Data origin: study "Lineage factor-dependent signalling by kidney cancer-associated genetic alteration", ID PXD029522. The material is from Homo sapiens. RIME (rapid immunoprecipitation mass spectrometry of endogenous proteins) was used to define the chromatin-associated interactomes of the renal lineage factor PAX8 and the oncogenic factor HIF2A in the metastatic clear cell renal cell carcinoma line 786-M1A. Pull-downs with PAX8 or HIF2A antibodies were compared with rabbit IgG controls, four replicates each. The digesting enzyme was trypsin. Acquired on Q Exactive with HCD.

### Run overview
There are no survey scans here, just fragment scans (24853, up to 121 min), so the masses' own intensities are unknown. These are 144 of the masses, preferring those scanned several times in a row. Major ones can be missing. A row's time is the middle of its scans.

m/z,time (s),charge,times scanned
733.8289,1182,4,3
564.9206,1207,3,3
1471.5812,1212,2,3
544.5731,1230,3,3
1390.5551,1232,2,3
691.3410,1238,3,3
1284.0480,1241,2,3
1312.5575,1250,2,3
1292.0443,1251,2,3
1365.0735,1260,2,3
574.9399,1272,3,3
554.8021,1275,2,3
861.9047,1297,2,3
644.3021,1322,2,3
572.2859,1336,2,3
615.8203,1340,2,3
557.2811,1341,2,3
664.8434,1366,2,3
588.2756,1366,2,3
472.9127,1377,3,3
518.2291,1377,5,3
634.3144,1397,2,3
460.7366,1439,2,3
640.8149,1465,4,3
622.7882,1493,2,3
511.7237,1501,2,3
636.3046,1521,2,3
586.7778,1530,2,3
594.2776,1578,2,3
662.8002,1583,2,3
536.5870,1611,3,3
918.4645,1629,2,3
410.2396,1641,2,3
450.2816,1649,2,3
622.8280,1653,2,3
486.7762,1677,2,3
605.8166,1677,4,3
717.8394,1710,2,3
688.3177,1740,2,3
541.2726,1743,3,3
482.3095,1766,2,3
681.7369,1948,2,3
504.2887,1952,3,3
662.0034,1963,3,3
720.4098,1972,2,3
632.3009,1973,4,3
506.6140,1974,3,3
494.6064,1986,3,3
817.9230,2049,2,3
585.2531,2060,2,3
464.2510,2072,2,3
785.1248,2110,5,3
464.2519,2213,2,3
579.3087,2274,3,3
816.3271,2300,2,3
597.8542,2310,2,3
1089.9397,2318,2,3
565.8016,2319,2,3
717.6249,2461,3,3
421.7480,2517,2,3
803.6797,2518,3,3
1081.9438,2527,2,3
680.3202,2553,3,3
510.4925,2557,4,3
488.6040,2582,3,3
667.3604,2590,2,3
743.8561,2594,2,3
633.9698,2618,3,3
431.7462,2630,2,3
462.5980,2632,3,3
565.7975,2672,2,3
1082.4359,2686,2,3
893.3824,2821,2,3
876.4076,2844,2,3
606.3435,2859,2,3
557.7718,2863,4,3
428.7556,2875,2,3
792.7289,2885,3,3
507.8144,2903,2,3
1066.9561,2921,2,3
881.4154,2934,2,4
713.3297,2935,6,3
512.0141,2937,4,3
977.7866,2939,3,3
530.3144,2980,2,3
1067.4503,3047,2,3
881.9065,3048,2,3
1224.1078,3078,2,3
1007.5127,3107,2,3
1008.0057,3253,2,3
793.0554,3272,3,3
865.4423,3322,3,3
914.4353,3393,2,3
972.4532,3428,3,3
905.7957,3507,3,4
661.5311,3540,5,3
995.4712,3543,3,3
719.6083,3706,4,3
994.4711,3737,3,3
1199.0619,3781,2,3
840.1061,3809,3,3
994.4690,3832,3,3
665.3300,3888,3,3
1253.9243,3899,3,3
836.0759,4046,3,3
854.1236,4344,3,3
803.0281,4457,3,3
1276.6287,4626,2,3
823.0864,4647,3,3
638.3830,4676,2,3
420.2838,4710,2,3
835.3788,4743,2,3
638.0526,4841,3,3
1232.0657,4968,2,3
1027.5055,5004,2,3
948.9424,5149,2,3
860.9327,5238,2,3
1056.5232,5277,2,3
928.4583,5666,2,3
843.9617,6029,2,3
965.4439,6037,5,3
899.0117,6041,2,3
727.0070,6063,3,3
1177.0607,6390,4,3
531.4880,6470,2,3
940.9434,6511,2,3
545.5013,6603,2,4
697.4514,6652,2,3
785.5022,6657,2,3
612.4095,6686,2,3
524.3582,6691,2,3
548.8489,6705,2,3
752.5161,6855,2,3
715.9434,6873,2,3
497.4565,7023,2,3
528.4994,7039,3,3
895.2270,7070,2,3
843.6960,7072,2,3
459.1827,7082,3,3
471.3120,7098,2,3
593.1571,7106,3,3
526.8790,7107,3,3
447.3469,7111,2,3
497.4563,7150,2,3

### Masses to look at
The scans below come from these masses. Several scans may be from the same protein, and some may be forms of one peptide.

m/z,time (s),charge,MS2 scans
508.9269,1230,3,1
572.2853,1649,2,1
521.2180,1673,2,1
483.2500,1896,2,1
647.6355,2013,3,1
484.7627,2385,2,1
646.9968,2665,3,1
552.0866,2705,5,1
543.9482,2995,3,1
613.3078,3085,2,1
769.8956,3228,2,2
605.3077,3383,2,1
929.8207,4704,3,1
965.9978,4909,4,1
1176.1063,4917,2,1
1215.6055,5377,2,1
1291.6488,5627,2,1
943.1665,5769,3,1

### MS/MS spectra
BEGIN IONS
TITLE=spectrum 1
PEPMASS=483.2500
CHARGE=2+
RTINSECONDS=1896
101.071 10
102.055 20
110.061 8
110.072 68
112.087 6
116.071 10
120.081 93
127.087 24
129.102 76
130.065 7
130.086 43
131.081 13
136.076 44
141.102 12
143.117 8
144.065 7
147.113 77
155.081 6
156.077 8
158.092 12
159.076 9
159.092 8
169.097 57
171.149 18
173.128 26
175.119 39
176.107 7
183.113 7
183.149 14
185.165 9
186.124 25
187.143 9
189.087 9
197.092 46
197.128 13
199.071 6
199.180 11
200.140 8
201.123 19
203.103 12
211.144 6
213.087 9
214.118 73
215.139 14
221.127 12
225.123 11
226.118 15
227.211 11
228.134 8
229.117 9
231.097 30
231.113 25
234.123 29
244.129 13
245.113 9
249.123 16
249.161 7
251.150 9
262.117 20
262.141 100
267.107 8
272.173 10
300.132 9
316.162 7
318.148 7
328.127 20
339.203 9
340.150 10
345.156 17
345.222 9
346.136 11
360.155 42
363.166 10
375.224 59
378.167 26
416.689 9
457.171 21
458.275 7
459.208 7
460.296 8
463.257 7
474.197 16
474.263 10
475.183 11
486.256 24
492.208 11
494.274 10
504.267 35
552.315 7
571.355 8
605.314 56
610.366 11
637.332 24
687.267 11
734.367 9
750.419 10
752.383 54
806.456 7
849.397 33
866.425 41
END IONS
Proposed peptide: VNFTEIDK
ID confidence: almost certain, 99%
Protein: ATPase family gene 2 protein homolog A (AFG2A, Q8NB90)
Identified fragments: 262.141: y2 | 120.081: imm. F | 147.113: y1 | 129.102: y1-H2O | 214.118: b2 | 375.224: y3 | 605.314: y5 | 752.383: y6 | 197.092: b2-NH3 | 130.086: y1-NH3 | 360.155: int(FTE-H2O) | 866.425: y7 | 504.267: y4 | 849.397: y7-NH3 | 378.167: int(FTE) | 186.124: a2 | 486.256: y4-H2O | 102.055: imm. E | 345.156: int(NFT-H2O) | 244.129: y2-H2O | 492.208: int(NFTE) | 363.166: int(NFT) | 245.113: y2-NH3 | 734.367: y6-H2O | 459.208: int(TEID)

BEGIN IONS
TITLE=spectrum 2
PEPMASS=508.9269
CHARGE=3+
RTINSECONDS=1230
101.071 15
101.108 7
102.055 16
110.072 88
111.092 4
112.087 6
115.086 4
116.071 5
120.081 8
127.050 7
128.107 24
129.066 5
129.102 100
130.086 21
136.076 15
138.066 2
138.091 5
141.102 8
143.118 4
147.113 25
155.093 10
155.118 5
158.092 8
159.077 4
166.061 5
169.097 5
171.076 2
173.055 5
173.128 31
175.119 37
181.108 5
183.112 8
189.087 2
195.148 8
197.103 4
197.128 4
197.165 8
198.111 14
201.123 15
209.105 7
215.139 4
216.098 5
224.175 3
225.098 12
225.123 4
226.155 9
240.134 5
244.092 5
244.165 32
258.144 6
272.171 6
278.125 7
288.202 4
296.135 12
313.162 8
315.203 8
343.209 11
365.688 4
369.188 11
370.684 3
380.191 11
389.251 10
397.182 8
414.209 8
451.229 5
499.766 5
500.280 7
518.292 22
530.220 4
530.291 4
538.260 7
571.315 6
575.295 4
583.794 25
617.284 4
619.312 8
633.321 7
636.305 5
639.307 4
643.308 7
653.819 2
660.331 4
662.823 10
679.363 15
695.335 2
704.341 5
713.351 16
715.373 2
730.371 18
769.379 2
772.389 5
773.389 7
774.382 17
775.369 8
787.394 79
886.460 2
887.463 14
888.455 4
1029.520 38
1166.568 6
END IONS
Proposed peptide: VTSAHK[+114.0317]GPDETLR
ID confidence: highly likely, 90%
Protein: Bifunctional phosphoribosylaminoimidazole carboxylase/phosphoribosylaminoimidazole succinocarboxamide synthetase (PAICS, P22234)
Identified fragments: 110.072: imm. H | 787.394: y7 | 1029.520: y8 | 175.119: y1 | 173.128: a2 | 583.794: y9^2 | 518.292: y4 | 730.371: y6 | 102.055: imm. E | 713.351: y12^2 | 201.123: b2 | 296.135: int(SAH) | 389.251: y3 | 662.823: y11^2 | 619.312: y10^2 | 397.182: int(TSAH) | 158.092: y1-NH3 | 183.112: b2-H2O | 500.280: y4-H2O | 633.321: y5 | 278.125: int(SAH-H2O) | 538.260: int(SAHK[+114.0317]) | 112.087: imm. R-NH3 | 451.229: int(AHK[+114.0317]) | 704.341: y12-H2O^2 | 288.202: y2 | 365.688: y6^2 | 769.379: y7-H2O | 653.819: y11-H2O^2

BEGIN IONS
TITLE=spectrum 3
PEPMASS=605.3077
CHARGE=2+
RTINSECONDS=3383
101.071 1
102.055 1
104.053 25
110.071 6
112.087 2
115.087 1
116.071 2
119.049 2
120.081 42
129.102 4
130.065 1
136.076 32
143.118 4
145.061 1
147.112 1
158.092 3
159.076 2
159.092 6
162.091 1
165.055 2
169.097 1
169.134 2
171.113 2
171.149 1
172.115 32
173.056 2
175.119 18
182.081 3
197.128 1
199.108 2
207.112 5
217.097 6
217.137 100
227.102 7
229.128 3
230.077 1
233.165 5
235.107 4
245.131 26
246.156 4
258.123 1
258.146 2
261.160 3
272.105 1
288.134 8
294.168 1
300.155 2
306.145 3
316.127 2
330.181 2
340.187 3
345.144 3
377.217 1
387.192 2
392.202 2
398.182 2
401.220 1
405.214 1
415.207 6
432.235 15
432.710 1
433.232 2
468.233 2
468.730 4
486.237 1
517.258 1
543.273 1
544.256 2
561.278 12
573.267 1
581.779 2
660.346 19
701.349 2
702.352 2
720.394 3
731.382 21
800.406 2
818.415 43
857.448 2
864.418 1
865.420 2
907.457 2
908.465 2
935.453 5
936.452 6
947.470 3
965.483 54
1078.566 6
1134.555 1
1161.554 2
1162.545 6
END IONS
Proposed peptide: MLFSAVEWAR
ID confidence: almost certain, 99%
Protein: COUP transcription factor 2 (NR2F2, P24468)
Identified fragments: 217.137: a2 | 965.483: y8 | 818.415: y7 | 120.081: imm. F | 245.131: b2 | 104.053: imm. M | 731.382: y6 | 660.346: y5 | 175.119: y1 | 432.235: y3 | 561.278: y4 | 288.134: int(EW-CO) | 1078.566: y9 | 415.207: y3-NH3 | 159.092: imm. W | 217.097: int(FS-H2O) | 207.112: int(FS-CO) | 233.165: int(LF-CO) | 235.107: int(FS) | 143.118: int(AV-CO) | 246.156: y2 | 306.145: int(FSA) | 229.128: y2-NH3 | 947.470: y8-H2O | 158.092: y1-NH3 | 261.160: int(LF) | 392.202: b3 | 258.146: int(SAV) | 316.127: int(EW) | 544.256: y4-NH3 | 159.076: int(SA) | 171.113: int(AV) | 112.087: imm. R-NH3 | 300.155: int(AVE) | 800.406: y7-H2O | 543.273: y4-H2O | 405.214: int(FSAV) | 102.055: imm. E | 486.237: int(AVEW) | 258.123: int(WA)

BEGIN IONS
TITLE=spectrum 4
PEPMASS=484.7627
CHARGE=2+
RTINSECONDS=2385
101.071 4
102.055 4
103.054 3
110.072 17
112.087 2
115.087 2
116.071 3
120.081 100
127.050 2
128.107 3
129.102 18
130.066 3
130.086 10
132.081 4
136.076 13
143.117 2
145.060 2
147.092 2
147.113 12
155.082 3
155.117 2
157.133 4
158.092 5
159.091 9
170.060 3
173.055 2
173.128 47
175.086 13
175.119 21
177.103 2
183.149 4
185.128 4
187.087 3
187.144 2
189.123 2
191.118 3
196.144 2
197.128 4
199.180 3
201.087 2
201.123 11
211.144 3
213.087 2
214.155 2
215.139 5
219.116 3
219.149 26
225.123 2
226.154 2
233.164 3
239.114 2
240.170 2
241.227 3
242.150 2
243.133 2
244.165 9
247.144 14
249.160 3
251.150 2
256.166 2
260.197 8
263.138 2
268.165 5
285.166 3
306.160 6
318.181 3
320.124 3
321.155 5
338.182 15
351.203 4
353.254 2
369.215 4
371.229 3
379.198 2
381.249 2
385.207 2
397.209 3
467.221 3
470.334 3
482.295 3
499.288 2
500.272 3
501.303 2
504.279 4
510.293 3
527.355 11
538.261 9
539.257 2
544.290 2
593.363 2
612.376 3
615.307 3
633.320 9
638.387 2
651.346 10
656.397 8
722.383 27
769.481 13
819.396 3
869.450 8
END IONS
Proposed peptide: VFALAEYR
ID confidence: almost certain, 99%
Protein: Zinc finger and BTB domain-containing protein 38 (ZBTB38, Q8NAP3) (or a close relative)
Identified fragments: 120.081: imm. F | 722.383: y6 | 219.149: a2 | 175.119: y1 | 338.182: y2 | 247.144: b2 | 136.076: imm. Y | 651.346: y5 | 538.261: y4 | 869.450: y7 | 321.155: y2-NH3 | 158.092: y1-NH3 | 102.055: imm. E | 318.181: b3 | 467.221: y3 | 112.087: imm. R-NH3 | 256.166: int(ALA) | 385.207: int(ALAE)

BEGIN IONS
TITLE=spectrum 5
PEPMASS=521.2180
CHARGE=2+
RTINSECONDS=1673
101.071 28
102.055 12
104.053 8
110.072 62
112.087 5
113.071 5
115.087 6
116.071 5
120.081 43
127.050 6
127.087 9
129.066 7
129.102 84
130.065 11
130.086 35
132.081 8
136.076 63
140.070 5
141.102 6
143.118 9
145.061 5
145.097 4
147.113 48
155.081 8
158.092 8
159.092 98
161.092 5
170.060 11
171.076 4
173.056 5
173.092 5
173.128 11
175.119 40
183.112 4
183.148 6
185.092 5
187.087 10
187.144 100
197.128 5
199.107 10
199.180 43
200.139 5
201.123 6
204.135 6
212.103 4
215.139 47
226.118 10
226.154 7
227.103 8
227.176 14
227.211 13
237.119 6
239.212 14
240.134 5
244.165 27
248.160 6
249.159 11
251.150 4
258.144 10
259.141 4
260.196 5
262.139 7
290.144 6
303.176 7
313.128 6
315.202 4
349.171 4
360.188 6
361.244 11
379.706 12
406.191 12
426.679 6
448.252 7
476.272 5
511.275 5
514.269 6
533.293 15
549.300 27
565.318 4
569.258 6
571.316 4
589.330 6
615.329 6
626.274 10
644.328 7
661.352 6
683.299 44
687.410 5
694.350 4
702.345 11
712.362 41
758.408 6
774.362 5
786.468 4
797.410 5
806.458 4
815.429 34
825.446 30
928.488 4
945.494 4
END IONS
Proposed peptide: DGWGGYGSDK
ID confidence: almost certain, 99%
Protein: Scaffold attachment factor B1 (SAFB, Q15424) (or a close relative)
Identified fragments: 159.092: imm. W | 129.102: y1-H2O | 136.076: imm. Y | 147.113: y1 | 683.299: y7 | 130.086: y1-NH3 | 406.191: y4 | 626.274: y6 | 262.139: y2 | 569.258: y5 | 426.679: y8-NH3^2 | 173.056: b2 | 145.061: a2 | 349.171: y3

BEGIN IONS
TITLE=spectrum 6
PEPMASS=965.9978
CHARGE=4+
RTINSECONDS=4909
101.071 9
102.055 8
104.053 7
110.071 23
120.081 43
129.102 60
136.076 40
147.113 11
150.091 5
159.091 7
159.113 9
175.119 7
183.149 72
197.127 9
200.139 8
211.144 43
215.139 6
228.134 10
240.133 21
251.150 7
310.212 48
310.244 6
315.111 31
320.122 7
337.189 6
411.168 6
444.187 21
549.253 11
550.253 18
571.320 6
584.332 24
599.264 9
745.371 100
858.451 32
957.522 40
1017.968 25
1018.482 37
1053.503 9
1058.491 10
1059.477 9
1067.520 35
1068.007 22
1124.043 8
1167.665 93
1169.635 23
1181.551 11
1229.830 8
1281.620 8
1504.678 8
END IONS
Proposed peptide: EKEYLQVMHFDTLLDDGVINMSIPIVLPVSAEDK via the M+2 peak
ID confidence: more likely than not, 80%
Protein: Bifunctional 3'-phosphoadenosine 5'-phosphosulfate synthase 2 (PAPSS2, O95340), if the peptide is right
Identified fragments: 745.371: y7 | 1167.665: y11 | 183.149: int(IP-CO) | 129.102: y1-H2O | 310.212: int(PIV) | 211.144: int(IP) | 120.081: imm. F | 957.522: y9 | 136.076: imm. Y | 1067.520: b18^2 | 858.451: y8 | 1017.968: b17^2 | 584.332: y11^2 | 110.071: imm. H | 1169.635: y22^2 | 240.133: b2-H2O | 550.253: b4 | 549.253: y5 | 147.113: y1 | 1058.491: b18-H2O^2 | 228.134: int(QV) | 101.071: imm. Q | 599.264: int(PVSAED) | 197.127: int(PV) | 1504.678: b12-NH3 | 102.055: a1 | 200.139: int(QV-CO) | 1281.620: b22-NH3^2 | 1124.043: b19^2 | 104.053: imm. M | 215.139: int(TL)

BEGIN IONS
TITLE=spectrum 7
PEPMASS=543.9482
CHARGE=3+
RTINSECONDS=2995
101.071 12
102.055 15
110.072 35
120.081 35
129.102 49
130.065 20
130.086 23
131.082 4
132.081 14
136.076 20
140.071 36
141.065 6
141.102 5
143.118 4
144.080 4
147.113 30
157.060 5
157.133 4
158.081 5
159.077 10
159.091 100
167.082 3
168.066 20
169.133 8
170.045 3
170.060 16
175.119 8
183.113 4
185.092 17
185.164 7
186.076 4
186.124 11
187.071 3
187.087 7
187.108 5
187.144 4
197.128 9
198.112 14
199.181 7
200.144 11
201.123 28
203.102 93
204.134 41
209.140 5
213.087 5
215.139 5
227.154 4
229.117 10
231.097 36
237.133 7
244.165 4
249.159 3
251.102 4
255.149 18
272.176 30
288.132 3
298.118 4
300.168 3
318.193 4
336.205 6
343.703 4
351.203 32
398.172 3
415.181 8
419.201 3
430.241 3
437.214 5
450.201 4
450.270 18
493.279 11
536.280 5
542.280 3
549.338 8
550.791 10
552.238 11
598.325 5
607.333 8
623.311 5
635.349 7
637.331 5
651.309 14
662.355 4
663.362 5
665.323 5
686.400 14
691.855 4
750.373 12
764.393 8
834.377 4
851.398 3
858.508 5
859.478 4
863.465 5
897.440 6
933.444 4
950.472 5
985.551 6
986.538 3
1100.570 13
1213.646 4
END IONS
Proposed peptide: TEWLDGK[+114.0317]HVVFGK
ID confidence: highly likely, 90%
Protein: Peptidyl-prolyl cis-trans isomerase A (PPIA, P62937)
Identified fragments: 159.091: imm. W | 203.102: a2 | 129.102: y1-H2O | 204.134: y2 | 231.097: b2 | 110.072: imm. H | 120.081: imm. F | 351.203: y3 | 147.113: y1 | 272.176: int(WL-CO) | 201.123: int(LD-CO) | 130.086: y1-NH3 | 450.270: y4 | 102.055: imm. E | 686.400: y6 | 1100.570: y9 | 552.238: int(DGK[+114.0317]H) | 493.279: y8^2 | 186.124: y2-H2O | 550.791: y9^2 | 229.117: int(LD) | 607.333: y10^2 | 415.181: int(DGK[+114.0317]) | 549.338: y5 | 237.133: int(HV) | 985.551: y8 | 336.205: int(HVV) | 209.140: int(HV-CO) | 437.214: int(GK[+114.0317]H) | 536.280: int(GK[+114.0317]HV) | 213.087: b2-H2O | 598.325: y10-H2O^2 | 187.108: y2-NH3 | 343.703: y6^2 | 1213.646: y10 | 691.855: y11-NH3^2 | 300.168: int(WL) | 542.280: y9-NH3^2

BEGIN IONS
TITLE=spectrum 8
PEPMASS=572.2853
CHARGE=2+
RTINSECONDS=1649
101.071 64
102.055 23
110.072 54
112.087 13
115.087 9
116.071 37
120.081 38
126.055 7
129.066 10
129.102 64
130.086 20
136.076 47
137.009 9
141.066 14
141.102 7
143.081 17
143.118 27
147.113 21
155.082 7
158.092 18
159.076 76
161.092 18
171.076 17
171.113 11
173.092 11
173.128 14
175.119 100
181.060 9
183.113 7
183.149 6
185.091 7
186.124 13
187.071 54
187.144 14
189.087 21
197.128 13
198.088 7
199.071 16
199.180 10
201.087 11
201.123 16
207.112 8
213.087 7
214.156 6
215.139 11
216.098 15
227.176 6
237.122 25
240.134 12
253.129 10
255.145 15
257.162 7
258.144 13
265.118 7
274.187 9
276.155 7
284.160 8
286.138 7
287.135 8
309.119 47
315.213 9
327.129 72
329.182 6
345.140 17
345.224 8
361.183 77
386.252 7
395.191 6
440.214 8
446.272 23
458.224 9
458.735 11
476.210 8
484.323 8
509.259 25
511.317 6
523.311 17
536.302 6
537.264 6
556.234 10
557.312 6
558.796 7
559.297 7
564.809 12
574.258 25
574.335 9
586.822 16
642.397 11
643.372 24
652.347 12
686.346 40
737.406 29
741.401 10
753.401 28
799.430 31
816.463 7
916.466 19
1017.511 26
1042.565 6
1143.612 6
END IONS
Proposed peptide: ESQLLPDGER
ID confidence: almost certain, 99%
Protein: Mitotic deacetylase-associated SANT domain protein (MIDEAS, Q6PJG2)
Identified fragments: 175.119: y1 | 361.183: y3 | 327.129: b3-H2O | 101.071: imm. Q | 686.346: y6 | 799.430: y7 | 102.055: a1 | 189.087: a2 | 158.092: y1-NH3 | 345.140: b3 | 199.071: b2-H2O | 112.087: imm. R-NH3 | 556.234: y5-NH3 | 458.224: b4 | 287.135: y5^2 | 476.210: y4 | 440.214: b4-H2O | 329.182: int(SQL)

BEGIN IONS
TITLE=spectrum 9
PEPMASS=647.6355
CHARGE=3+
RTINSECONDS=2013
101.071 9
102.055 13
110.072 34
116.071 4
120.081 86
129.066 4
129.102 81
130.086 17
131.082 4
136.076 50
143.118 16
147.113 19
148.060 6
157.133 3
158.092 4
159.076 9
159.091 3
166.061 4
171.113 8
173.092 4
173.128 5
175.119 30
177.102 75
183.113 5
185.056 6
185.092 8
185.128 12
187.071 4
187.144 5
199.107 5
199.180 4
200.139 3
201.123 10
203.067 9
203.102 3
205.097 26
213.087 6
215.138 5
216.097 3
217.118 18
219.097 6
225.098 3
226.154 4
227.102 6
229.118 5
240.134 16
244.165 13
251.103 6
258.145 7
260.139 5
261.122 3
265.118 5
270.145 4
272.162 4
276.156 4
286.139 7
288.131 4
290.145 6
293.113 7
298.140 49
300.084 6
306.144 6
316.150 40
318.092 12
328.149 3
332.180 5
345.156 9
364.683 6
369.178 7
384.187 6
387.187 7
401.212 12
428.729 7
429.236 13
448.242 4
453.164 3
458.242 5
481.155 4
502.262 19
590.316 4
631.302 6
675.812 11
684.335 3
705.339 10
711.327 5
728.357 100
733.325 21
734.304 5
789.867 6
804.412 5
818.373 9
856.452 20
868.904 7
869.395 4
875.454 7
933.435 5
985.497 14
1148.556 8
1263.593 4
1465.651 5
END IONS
Proposed peptide: GFTGIDSDYEKPETPER
ID confidence: almost certain, 99%
Protein: Bifunctional 3'-phosphoadenosine 5'-phosphosulfate synthase 2 (PAPSS2, O95340)
Identified fragments: 728.357: y6 | 120.081: imm. F | 177.102: a2 | 136.076: imm. Y | 298.140: int(IDS-H2O) | 316.150: int(IDS) | 175.119: y1 | 205.097: b2 | 733.325: y12^2 | 856.452: y7 | 502.262: y4 | 143.118: int(GI-CO) | 240.134: int(EK-H2O) | 985.497: y8 | 102.055: imm. E | 401.212: y3 | 318.092: int(DSD) | 675.812: y11^2 | 201.123: int(ID-CO) | 159.076: int(TG) | 345.156: b4-H2O | 818.373: y14^2 | 203.067: int(DS) | 1148.556: y9 | 171.113: int(GI) | 868.904: y15^2 | 428.729: y7^2 | 293.113: int(YE) | 286.139: int(GID) | 387.187: int(TGID) | 258.145: int(EK) | 227.102: int(PE) | 789.867: y13^2 | 364.683: y6^2 | 306.144: b3 | 185.056: int(DS-H2O) | 300.084: int(DSD-H2O) | 631.302: y5 | 384.187: y3-NH3 | 1465.651: y12 | 265.118: int(YE-CO) | 229.118: int(ID) | 711.327: y6-NH3 | 199.107: int(TP) | 933.435: y16-H2O^2 | 458.242: b5-H2O | 131.082: int(TG-CO) | 226.154: int(KP) | 1263.593: y10 | 481.155: int(DSDY) | 288.131: b3-H2O | 158.092: y1-NH3 | 272.162: int(TGI) | 328.149: int(PET)

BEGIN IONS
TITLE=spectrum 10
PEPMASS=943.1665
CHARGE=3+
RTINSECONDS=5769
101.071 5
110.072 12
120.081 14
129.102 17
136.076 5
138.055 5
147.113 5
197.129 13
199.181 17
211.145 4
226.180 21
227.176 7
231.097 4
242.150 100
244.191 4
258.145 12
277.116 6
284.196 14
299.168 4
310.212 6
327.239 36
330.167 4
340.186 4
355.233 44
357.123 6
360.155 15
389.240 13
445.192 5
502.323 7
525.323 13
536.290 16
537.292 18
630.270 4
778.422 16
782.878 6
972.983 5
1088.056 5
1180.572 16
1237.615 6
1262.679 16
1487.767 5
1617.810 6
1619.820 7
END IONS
Proposed peptide: AGLLIGQTEVDIMSHATQAIFEILEK
ID confidence: highly likely, 90%
Protein: Bifunctional phosphoribosylaminoimidazole carboxylase/phosphoribosylaminoimidazole succinocarboxamide synthetase (PAICS, P22234)
Identified fragments: 242.150: b3 | 355.233: b4 | 327.239: a4 | 537.292: y9-NH3^2 | 199.181: int(LL-CO) | 129.102: y1-H2O | 1262.679: y11 | 778.422: y6 | 1180.572: y21^2 | 360.155: int(DIM) | 284.196: int(GLL) | 120.081: imm. F | 389.240: y3 | 258.145: y2-H2O | 110.072: imm. H | 227.176: int(LL) | 502.323: y4 | 1619.820: b16-NH3 | 1617.810: y14 | 277.116: int(FE) | 147.113: y1 | 1088.056: y19^2 | 101.071: a2 | 445.192: int(TEVD) | 330.167: int(TEV) | 231.097: int(TE)

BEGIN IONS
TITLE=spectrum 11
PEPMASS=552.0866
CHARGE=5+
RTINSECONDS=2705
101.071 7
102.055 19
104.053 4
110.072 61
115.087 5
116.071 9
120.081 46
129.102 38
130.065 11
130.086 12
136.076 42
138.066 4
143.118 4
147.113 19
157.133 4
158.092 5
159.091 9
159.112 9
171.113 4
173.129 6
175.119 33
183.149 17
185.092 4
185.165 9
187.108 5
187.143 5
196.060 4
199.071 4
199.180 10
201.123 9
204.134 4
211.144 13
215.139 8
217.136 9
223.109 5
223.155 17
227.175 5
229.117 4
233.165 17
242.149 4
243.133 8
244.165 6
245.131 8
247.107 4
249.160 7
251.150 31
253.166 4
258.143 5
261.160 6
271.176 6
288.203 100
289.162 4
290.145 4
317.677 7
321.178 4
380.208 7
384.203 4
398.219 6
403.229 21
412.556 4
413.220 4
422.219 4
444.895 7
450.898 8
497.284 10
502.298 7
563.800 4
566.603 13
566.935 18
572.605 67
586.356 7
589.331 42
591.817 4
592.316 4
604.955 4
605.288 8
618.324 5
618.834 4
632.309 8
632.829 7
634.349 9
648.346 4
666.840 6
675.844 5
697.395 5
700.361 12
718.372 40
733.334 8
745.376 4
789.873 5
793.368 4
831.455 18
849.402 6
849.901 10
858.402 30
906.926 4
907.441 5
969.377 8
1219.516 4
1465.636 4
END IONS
Proposed peptide: HLFVHIGHANHSYSDPLLESVDIR
ID confidence: almost certain, 99%
Protein: Transcriptional enhancer factor TEF-1 (TEAD1, P28347)
Identified fragments: 288.203: y2 | 572.605: b15^3 | 110.072: imm. H | 120.081: imm. F | 589.331: y5 | 136.076: imm. Y | 718.372: y6 | 175.119: y1 | 251.150: b2 | 858.402: b15^2 | 403.229: y3 | 102.055: imm. E | 831.455: y7 | 223.155: a2 | 183.149: int(PL-CO) | 233.165: int(LF-CO) | 211.144: int(PL) | 700.361: y6-H2O | 849.901: b15-H2O^2+i | 199.180: int(LL-CO) | 497.284: b4 | 159.112: int(SV-CO) | 201.123: int(DI-CO) | 634.349: b5 | 215.139: int(LE-CO) | 243.133: int(LE) | 605.288: b16^3+i | 450.898: b12^3 | 317.677: b5^2 | 502.298: y4 | 380.208: b3-H2O | 271.176: y2-NH3 | 666.840: b12-H2O^2 | 398.219: b3 | 849.402: b15-H2O^2 | 261.160: int(LF) | 227.175: int(LL) | 158.092: y1-NH3 | 675.844: b12^2 | 187.108: int(SV) | 229.117: int(DI) | 384.203: int(FVH) | 563.800: b10^2 | 143.118: int(IG-CO) | 604.955: b16^3 | 906.926: b16^2 | 171.113: int(IG)

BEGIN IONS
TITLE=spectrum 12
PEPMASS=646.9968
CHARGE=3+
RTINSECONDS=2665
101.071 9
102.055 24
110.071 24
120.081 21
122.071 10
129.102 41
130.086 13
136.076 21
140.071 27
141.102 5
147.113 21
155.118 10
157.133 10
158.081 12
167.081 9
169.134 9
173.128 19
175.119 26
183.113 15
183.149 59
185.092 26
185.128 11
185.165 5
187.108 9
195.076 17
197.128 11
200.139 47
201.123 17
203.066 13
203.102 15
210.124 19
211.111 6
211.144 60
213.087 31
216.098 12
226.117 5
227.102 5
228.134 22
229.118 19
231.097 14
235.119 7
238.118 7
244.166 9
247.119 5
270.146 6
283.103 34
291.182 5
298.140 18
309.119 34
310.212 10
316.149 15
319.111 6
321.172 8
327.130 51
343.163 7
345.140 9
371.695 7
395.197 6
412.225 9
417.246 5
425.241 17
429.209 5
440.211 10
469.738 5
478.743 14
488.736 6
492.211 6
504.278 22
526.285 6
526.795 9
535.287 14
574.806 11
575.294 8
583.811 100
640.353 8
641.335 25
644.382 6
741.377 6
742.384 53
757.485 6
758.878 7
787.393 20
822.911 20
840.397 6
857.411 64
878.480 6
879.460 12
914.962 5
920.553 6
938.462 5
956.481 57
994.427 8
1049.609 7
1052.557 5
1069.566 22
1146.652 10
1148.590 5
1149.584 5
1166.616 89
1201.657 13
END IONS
Proposed peptide: ETNLDSLPLVDTHSK[+114.0317]R
ID confidence: highly likely, 90%
Protein: Vimentin (VIM, P08670)
Identified fragments: 583.811: y9^2 | 1166.616: y9 | 857.411: y6 | 211.144: int(LP) | 183.149: int(LP-CO) | 956.481: y7 | 742.384: y5 | 327.130: b3-H2O | 200.139: int(NL-CO) | 213.087: b2-H2O | 175.119: y1 | 641.335: y4 | 110.071: imm. H | 102.055: a1 | 504.278: y3 | 1069.566: y8 | 228.134: int(NL) | 229.118: int(LD) | 173.128: int(SL-CO) | 298.140: int(LDS-H2O) | 425.241: int(PLVD) | 201.123: int(SL) | 183.113: int(SL-H2O) | 203.102: a2 | 316.149: int(LDS) | 478.743: y7^2 | 535.287: y8^2 | 231.097: b2 | 203.066: int(DS) | 216.098: int(TN) | 574.806: y9-H2O^2 | 310.212: int(PLV) | 440.211: b4-H2O | 345.140: b3 | 575.294: y9-NH3^2 | 640.353: y10^2 | 321.172: y4^2 | 371.695: y5^2 | 343.163: int(NLD) | 741.377: y12^2 | 526.285: y8-H2O^2 | 429.209: y6^2 | 417.246: y2 | 1149.584: y9-NH3 | 938.462: y7-H2O | 469.738: y7-H2O^2

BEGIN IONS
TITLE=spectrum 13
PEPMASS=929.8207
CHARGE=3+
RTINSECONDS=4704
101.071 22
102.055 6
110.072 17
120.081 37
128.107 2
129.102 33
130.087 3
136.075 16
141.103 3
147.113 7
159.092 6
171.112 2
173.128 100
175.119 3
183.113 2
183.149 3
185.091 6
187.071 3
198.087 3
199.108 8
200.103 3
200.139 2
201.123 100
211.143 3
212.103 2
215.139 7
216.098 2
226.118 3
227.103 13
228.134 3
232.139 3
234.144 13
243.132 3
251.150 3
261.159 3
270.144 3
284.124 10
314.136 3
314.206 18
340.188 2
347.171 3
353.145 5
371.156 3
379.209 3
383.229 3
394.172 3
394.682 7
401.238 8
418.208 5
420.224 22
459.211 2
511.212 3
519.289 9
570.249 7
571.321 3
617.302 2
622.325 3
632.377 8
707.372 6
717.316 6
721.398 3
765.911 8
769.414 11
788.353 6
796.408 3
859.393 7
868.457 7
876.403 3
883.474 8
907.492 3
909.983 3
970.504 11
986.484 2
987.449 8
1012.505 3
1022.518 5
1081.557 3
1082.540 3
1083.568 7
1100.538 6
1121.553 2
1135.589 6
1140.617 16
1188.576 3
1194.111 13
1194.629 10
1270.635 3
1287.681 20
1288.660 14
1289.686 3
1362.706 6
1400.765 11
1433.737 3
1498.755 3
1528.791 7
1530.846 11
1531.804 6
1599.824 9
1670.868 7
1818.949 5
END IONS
Proposed peptide: TVLSPEGSAQFAAQIFGLSNHLVWSK
ID confidence: almost certain, 99%
Protein: Bifunctional phosphoribosylaminoimidazole carboxylase/phosphoribosylaminoimidazole succinocarboxamide synthetase (PAICS, P22234)
Identified fragments: 201.123: b2 | 173.128: a2 | 120.081: imm. F | 129.102: y1-H2O | 101.071: imm. Q | 420.224: y3 | 1287.681: y11 | 314.206: b3 | 110.072: imm. H | 1140.617: y10 | 227.103: int(PE) | 1194.111: y22^2 | 234.144: y2 | 970.504: y8 | 1400.765: y12 | 284.124: int(PEG) | 519.289: y4 | 883.474: y7 | 199.108: int(PE-CO) | 401.238: b4 | 632.377: y5 | 570.249: int(PEGSAQ) | 147.113: y1 | 185.091: int(SP) | 159.092: imm. W | 102.055: imm. E | 418.208: int(AQFA) | 200.103: int(AQ) | 347.171: int(AQF) | 187.071: int(EG) | 371.156: int(SPEG) | 261.159: int(IF) | 383.229: b4-H2O | 251.150: int(HL) | 314.136: int(SPE) | 1188.576: b12 | 198.087: int(GSA-H2O) | 130.087: y1-NH3 | 171.112: int(GL) | 183.113: b2-H2O | 216.098: int(GSA)

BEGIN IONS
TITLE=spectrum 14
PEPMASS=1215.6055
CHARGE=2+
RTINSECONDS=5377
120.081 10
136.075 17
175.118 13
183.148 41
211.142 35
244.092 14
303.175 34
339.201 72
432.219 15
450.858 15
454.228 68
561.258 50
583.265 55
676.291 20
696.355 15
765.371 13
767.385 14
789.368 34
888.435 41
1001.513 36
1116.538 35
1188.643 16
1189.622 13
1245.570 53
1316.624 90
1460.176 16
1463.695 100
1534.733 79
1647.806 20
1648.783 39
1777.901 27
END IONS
Proposed peptide: SLPLQDELAFAEDLVLDEEGAR
ID confidence: almost certain, 99%
Protein: Steroid hormone receptor ERR1 (ESRRA, P11474)
Identified fragments: 1463.695: y13 | 1316.624: y12 | 1534.733: y14 | 339.201: int(PLQ) | 454.228: int(PLQD) | 583.265: int(PLQDE) | 1245.570: y11 | 561.258: y5 | 183.148: int(LP-CO) | 888.435: y8 | 1001.513: y9 | 211.142: int(LP) | 1116.538: y10 | 303.175: y3 | 789.368: y7 | 676.291: y6 | 1647.806: y15 | 432.219: y4 | 696.355: int(PLQDEL) | 244.092: int(QD) | 765.371: b7-H2O | 175.118: y1 | 120.081: imm. F

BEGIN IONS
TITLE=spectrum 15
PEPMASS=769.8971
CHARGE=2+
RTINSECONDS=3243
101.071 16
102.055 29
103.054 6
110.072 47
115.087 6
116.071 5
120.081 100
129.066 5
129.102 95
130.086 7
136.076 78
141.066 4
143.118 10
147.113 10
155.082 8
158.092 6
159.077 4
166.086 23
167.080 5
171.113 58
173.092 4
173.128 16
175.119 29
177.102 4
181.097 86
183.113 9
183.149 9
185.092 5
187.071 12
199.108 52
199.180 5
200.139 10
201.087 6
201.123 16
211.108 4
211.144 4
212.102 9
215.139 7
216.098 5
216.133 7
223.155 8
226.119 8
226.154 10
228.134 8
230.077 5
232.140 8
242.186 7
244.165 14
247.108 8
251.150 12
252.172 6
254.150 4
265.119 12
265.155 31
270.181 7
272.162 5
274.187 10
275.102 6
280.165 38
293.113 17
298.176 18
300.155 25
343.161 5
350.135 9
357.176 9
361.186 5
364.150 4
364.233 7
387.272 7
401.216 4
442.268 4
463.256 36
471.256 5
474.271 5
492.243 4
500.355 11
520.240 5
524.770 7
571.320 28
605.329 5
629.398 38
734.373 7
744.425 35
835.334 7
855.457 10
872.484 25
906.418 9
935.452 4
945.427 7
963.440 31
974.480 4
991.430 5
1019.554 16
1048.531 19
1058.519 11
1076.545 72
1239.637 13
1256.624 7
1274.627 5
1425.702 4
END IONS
Proposed peptide: IKAEYEGDGIPTVF
ID confidence: almost certain, 98%
Protein: Bifunctional phosphoribosylaminoimidazole carboxylase/phosphoribosylaminoimidazole succinocarboxamide synthetase (PAICS, P22234)
Identified fragments: 120.081: imm. F | 136.076: imm. Y | 280.165: int(PTV-H2O) | 463.256: y4 | 963.440: b9 | 265.155: y2 | 102.055: imm. E | 166.086: y1 | 298.176: int(PTV) | 1058.519: b10-H2O | 906.418: b8 | 350.135: int(YEG) | 242.186: b2 | 1256.624: b12-H2O | 734.373: b6 | 945.427: b9-H2O | 343.161: int(GDGI) | 1274.627: b12 | 605.329: b5 | 230.077: int(GDG) | 935.452: a9 | 364.150: int(AEY) | 1425.702: y13 | 492.243: int(KAEY) | 442.268: b4

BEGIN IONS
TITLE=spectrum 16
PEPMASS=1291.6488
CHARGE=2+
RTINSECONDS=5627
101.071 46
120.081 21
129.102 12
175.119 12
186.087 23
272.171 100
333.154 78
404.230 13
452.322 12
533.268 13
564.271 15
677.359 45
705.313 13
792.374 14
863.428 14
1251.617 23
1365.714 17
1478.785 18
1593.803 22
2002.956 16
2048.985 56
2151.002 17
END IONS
Proposed peptide: FGQVTPMEVDILFQ[+0.9840]LADLYEPR
ID confidence: about even, 60%
Protein: Electrogenic aspartate/glutamate antiporter SLC25A13, mitochondrial (SLC25A13, Q9UJS0), if the peptide is right
Identified fragments: 272.171: y2 | 333.154: b3 | 101.071: imm. Q | 677.359: y5 | 186.087: int(GQ) | 1593.803: y13 | 120.081: imm. F | 1478.785: y12 | 1365.714: y11 | 564.271: y4 | 792.374: y6 | 863.428: y7 | 533.268: b5 | 175.119: y1

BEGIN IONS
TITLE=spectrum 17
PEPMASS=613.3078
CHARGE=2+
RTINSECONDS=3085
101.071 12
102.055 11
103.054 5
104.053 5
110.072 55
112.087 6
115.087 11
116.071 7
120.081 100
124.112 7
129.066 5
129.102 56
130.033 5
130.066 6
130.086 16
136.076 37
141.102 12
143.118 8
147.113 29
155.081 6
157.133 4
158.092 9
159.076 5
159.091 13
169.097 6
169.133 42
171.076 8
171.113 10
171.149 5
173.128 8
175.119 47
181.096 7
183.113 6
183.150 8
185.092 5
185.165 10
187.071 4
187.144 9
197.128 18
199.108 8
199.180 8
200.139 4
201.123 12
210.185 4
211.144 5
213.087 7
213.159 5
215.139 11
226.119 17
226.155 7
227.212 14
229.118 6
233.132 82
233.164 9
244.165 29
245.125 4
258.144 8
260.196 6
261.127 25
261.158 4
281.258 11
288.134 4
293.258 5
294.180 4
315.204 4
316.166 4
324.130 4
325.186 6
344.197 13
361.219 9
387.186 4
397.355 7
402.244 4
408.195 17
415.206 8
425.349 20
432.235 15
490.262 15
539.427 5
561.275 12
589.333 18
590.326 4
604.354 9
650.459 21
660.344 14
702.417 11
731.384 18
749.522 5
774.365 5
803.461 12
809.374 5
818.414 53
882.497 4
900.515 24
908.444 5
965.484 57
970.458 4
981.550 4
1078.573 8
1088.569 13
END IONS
Compared with scan 3, the neutral mass is about 16.00 Da heavier. The peaks in common include scan 3's y1, y3, y4, y5, y6, y7, y8 and y9. Moved by the same mass: scan 3's b2 to 261.127, b3 to 408.195.
Proposed peptide: M[+15.9949]LFSAVEWAR
ID confidence: almost certain, 99%
Protein: COUP transcription factor 2 (NR2F2, P24468)
Identified fragments: 120.081: imm. F | 233.132: a2 | 965.484: y8 | 818.414: y7 | 175.119: y1 | 261.127: b2 | 197.128: b2-CH4SO | 731.384: y6 | 408.195: b3 | 432.235: y3 | 660.344: y5 | 159.091: imm. W | 344.197: b3-CH4SO | 561.275: y4 | 102.055: imm. E | 158.092: y1-NH3 | 1078.573: y9 | 258.144: int(SAV) | 415.206: y3-NH3 | 112.087: imm. R-NH3 | 104.053: imm. M | 387.186: int(SAVE)

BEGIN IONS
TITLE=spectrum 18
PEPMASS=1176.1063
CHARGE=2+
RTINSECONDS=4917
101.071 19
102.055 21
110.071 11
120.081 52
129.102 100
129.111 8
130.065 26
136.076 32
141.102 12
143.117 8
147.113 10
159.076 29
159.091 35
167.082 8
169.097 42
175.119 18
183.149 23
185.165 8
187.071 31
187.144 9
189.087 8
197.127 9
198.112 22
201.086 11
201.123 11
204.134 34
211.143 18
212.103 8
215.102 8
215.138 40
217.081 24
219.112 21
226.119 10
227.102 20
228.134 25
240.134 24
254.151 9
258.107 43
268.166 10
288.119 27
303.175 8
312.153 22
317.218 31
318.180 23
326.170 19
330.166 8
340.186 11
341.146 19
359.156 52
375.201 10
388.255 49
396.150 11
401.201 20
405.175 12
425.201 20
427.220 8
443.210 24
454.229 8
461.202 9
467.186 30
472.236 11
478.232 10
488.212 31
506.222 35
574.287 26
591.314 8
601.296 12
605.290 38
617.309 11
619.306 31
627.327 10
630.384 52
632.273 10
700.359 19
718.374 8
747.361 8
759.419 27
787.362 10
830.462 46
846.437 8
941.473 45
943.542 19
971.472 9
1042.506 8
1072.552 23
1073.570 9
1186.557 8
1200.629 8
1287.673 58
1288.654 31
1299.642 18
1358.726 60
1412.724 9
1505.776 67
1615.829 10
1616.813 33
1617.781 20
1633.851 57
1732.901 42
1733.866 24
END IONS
Proposed peptide: ITGEAFVQFASQELAEK[+114.0317]ALGK
ID confidence: highly likely, 90%
Protein: Heterogeneous nuclear ribonucleoprotein F (HNRNPF, P52597)
Identified fragments: 129.102: y1-H2O | 1505.776: y13 | 1358.726: y12 | 1287.673: y11 | 1633.851: y14 | 630.384: y5 | 120.081: imm. F | 359.156: int(TGEA) | 388.255: y4 | 830.462: y7 | 258.107: int(GEA) | 1732.901: y15 | 215.138: b2 | 204.134: y2 | 1616.813: y14-NH3 | 619.306: b6 | 317.218: y3 | 759.419: y6 | 288.119: int(TGE) | 443.210: int(AEK[+114.0317]) | 318.180: int(AFV) | 102.055: imm. E | 425.201: int(AEK[+114.0317]-H2O) | 401.201: b4 | 101.071: imm. Q | 943.542: y8 | 700.359: b7-H2O | 601.296: b6-H2O | 405.175: int(GEAF) | 472.236: b5 | 147.113: y1 | 375.201: int(FVQ) | 1615.829: y14-H2O | 197.127: b2-H2O | 187.144: a2 | 254.151: b3-H2O | 454.229: b5-H2O | 846.437: b8 | 718.374: b7 | 591.314: a6 | 1200.629: y10

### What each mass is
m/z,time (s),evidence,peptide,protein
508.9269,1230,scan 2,VTSAHK[+114.0317]GPDETLR,PAICS
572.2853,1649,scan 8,ESQLLPDGER,MIDEAS
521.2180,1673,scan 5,DGWGGYGSDK,SAFB (or a close relative)
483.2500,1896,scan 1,VNFTEIDK,AFG2A
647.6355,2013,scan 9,GFTGIDSDYEKPETPER,PAPSS2
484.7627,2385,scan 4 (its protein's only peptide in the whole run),VFALAEYR,ZBTB38 (or a close relative) (rests on one peptide)
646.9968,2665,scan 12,ETNLDSLPLVDTHSK[+114.0317]R,VIM
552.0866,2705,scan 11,HLFVHIGHANHSYSDPLLESVDIR,TEAD1
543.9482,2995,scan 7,TEWLDGK[+114.0317]HVVFGK,PPIA
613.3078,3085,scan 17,M[+15.9949]LFSAVEWAR,NR2F2
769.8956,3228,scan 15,IKAEYEGDGIPTVF,PAICS
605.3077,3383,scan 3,MLFSAVEWAR,NR2F2
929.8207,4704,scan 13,TVLSPEGSAQFAAQIFGLSNHLVWSK,PAICS
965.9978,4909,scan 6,EKEYLQVMHFDTLLDDGVINMSIPIVLPVSAEDK via the M+2 peak (uncertain),"PAPSS2, if the peptide is right"
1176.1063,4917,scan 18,ITGEAFVQFASQELAEK[+114.0317]ALGK,HNRNPF
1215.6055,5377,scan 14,SLPLQDELAFAEDLVLDEEGAR,ESRRA
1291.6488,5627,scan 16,FGQVTPMEVDILFQ[+0.9840]LADLYEPR (uncertain),"SLC25A13, if the peptide is right"
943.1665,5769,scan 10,AGLLIGQTEVDIMSHATQAIFEILEK,PAICS

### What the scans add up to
- Scans 2, 10, 13 and 15: 4 peptides of Bifunctional phosphoribosylaminoimidazole carboxylase/phosphoribosylaminoimidazole succinocarboxamide synthetase (PAICS, P22234). These scans cover residues 153-178, 299-325 and 376-401 of its 425 residues.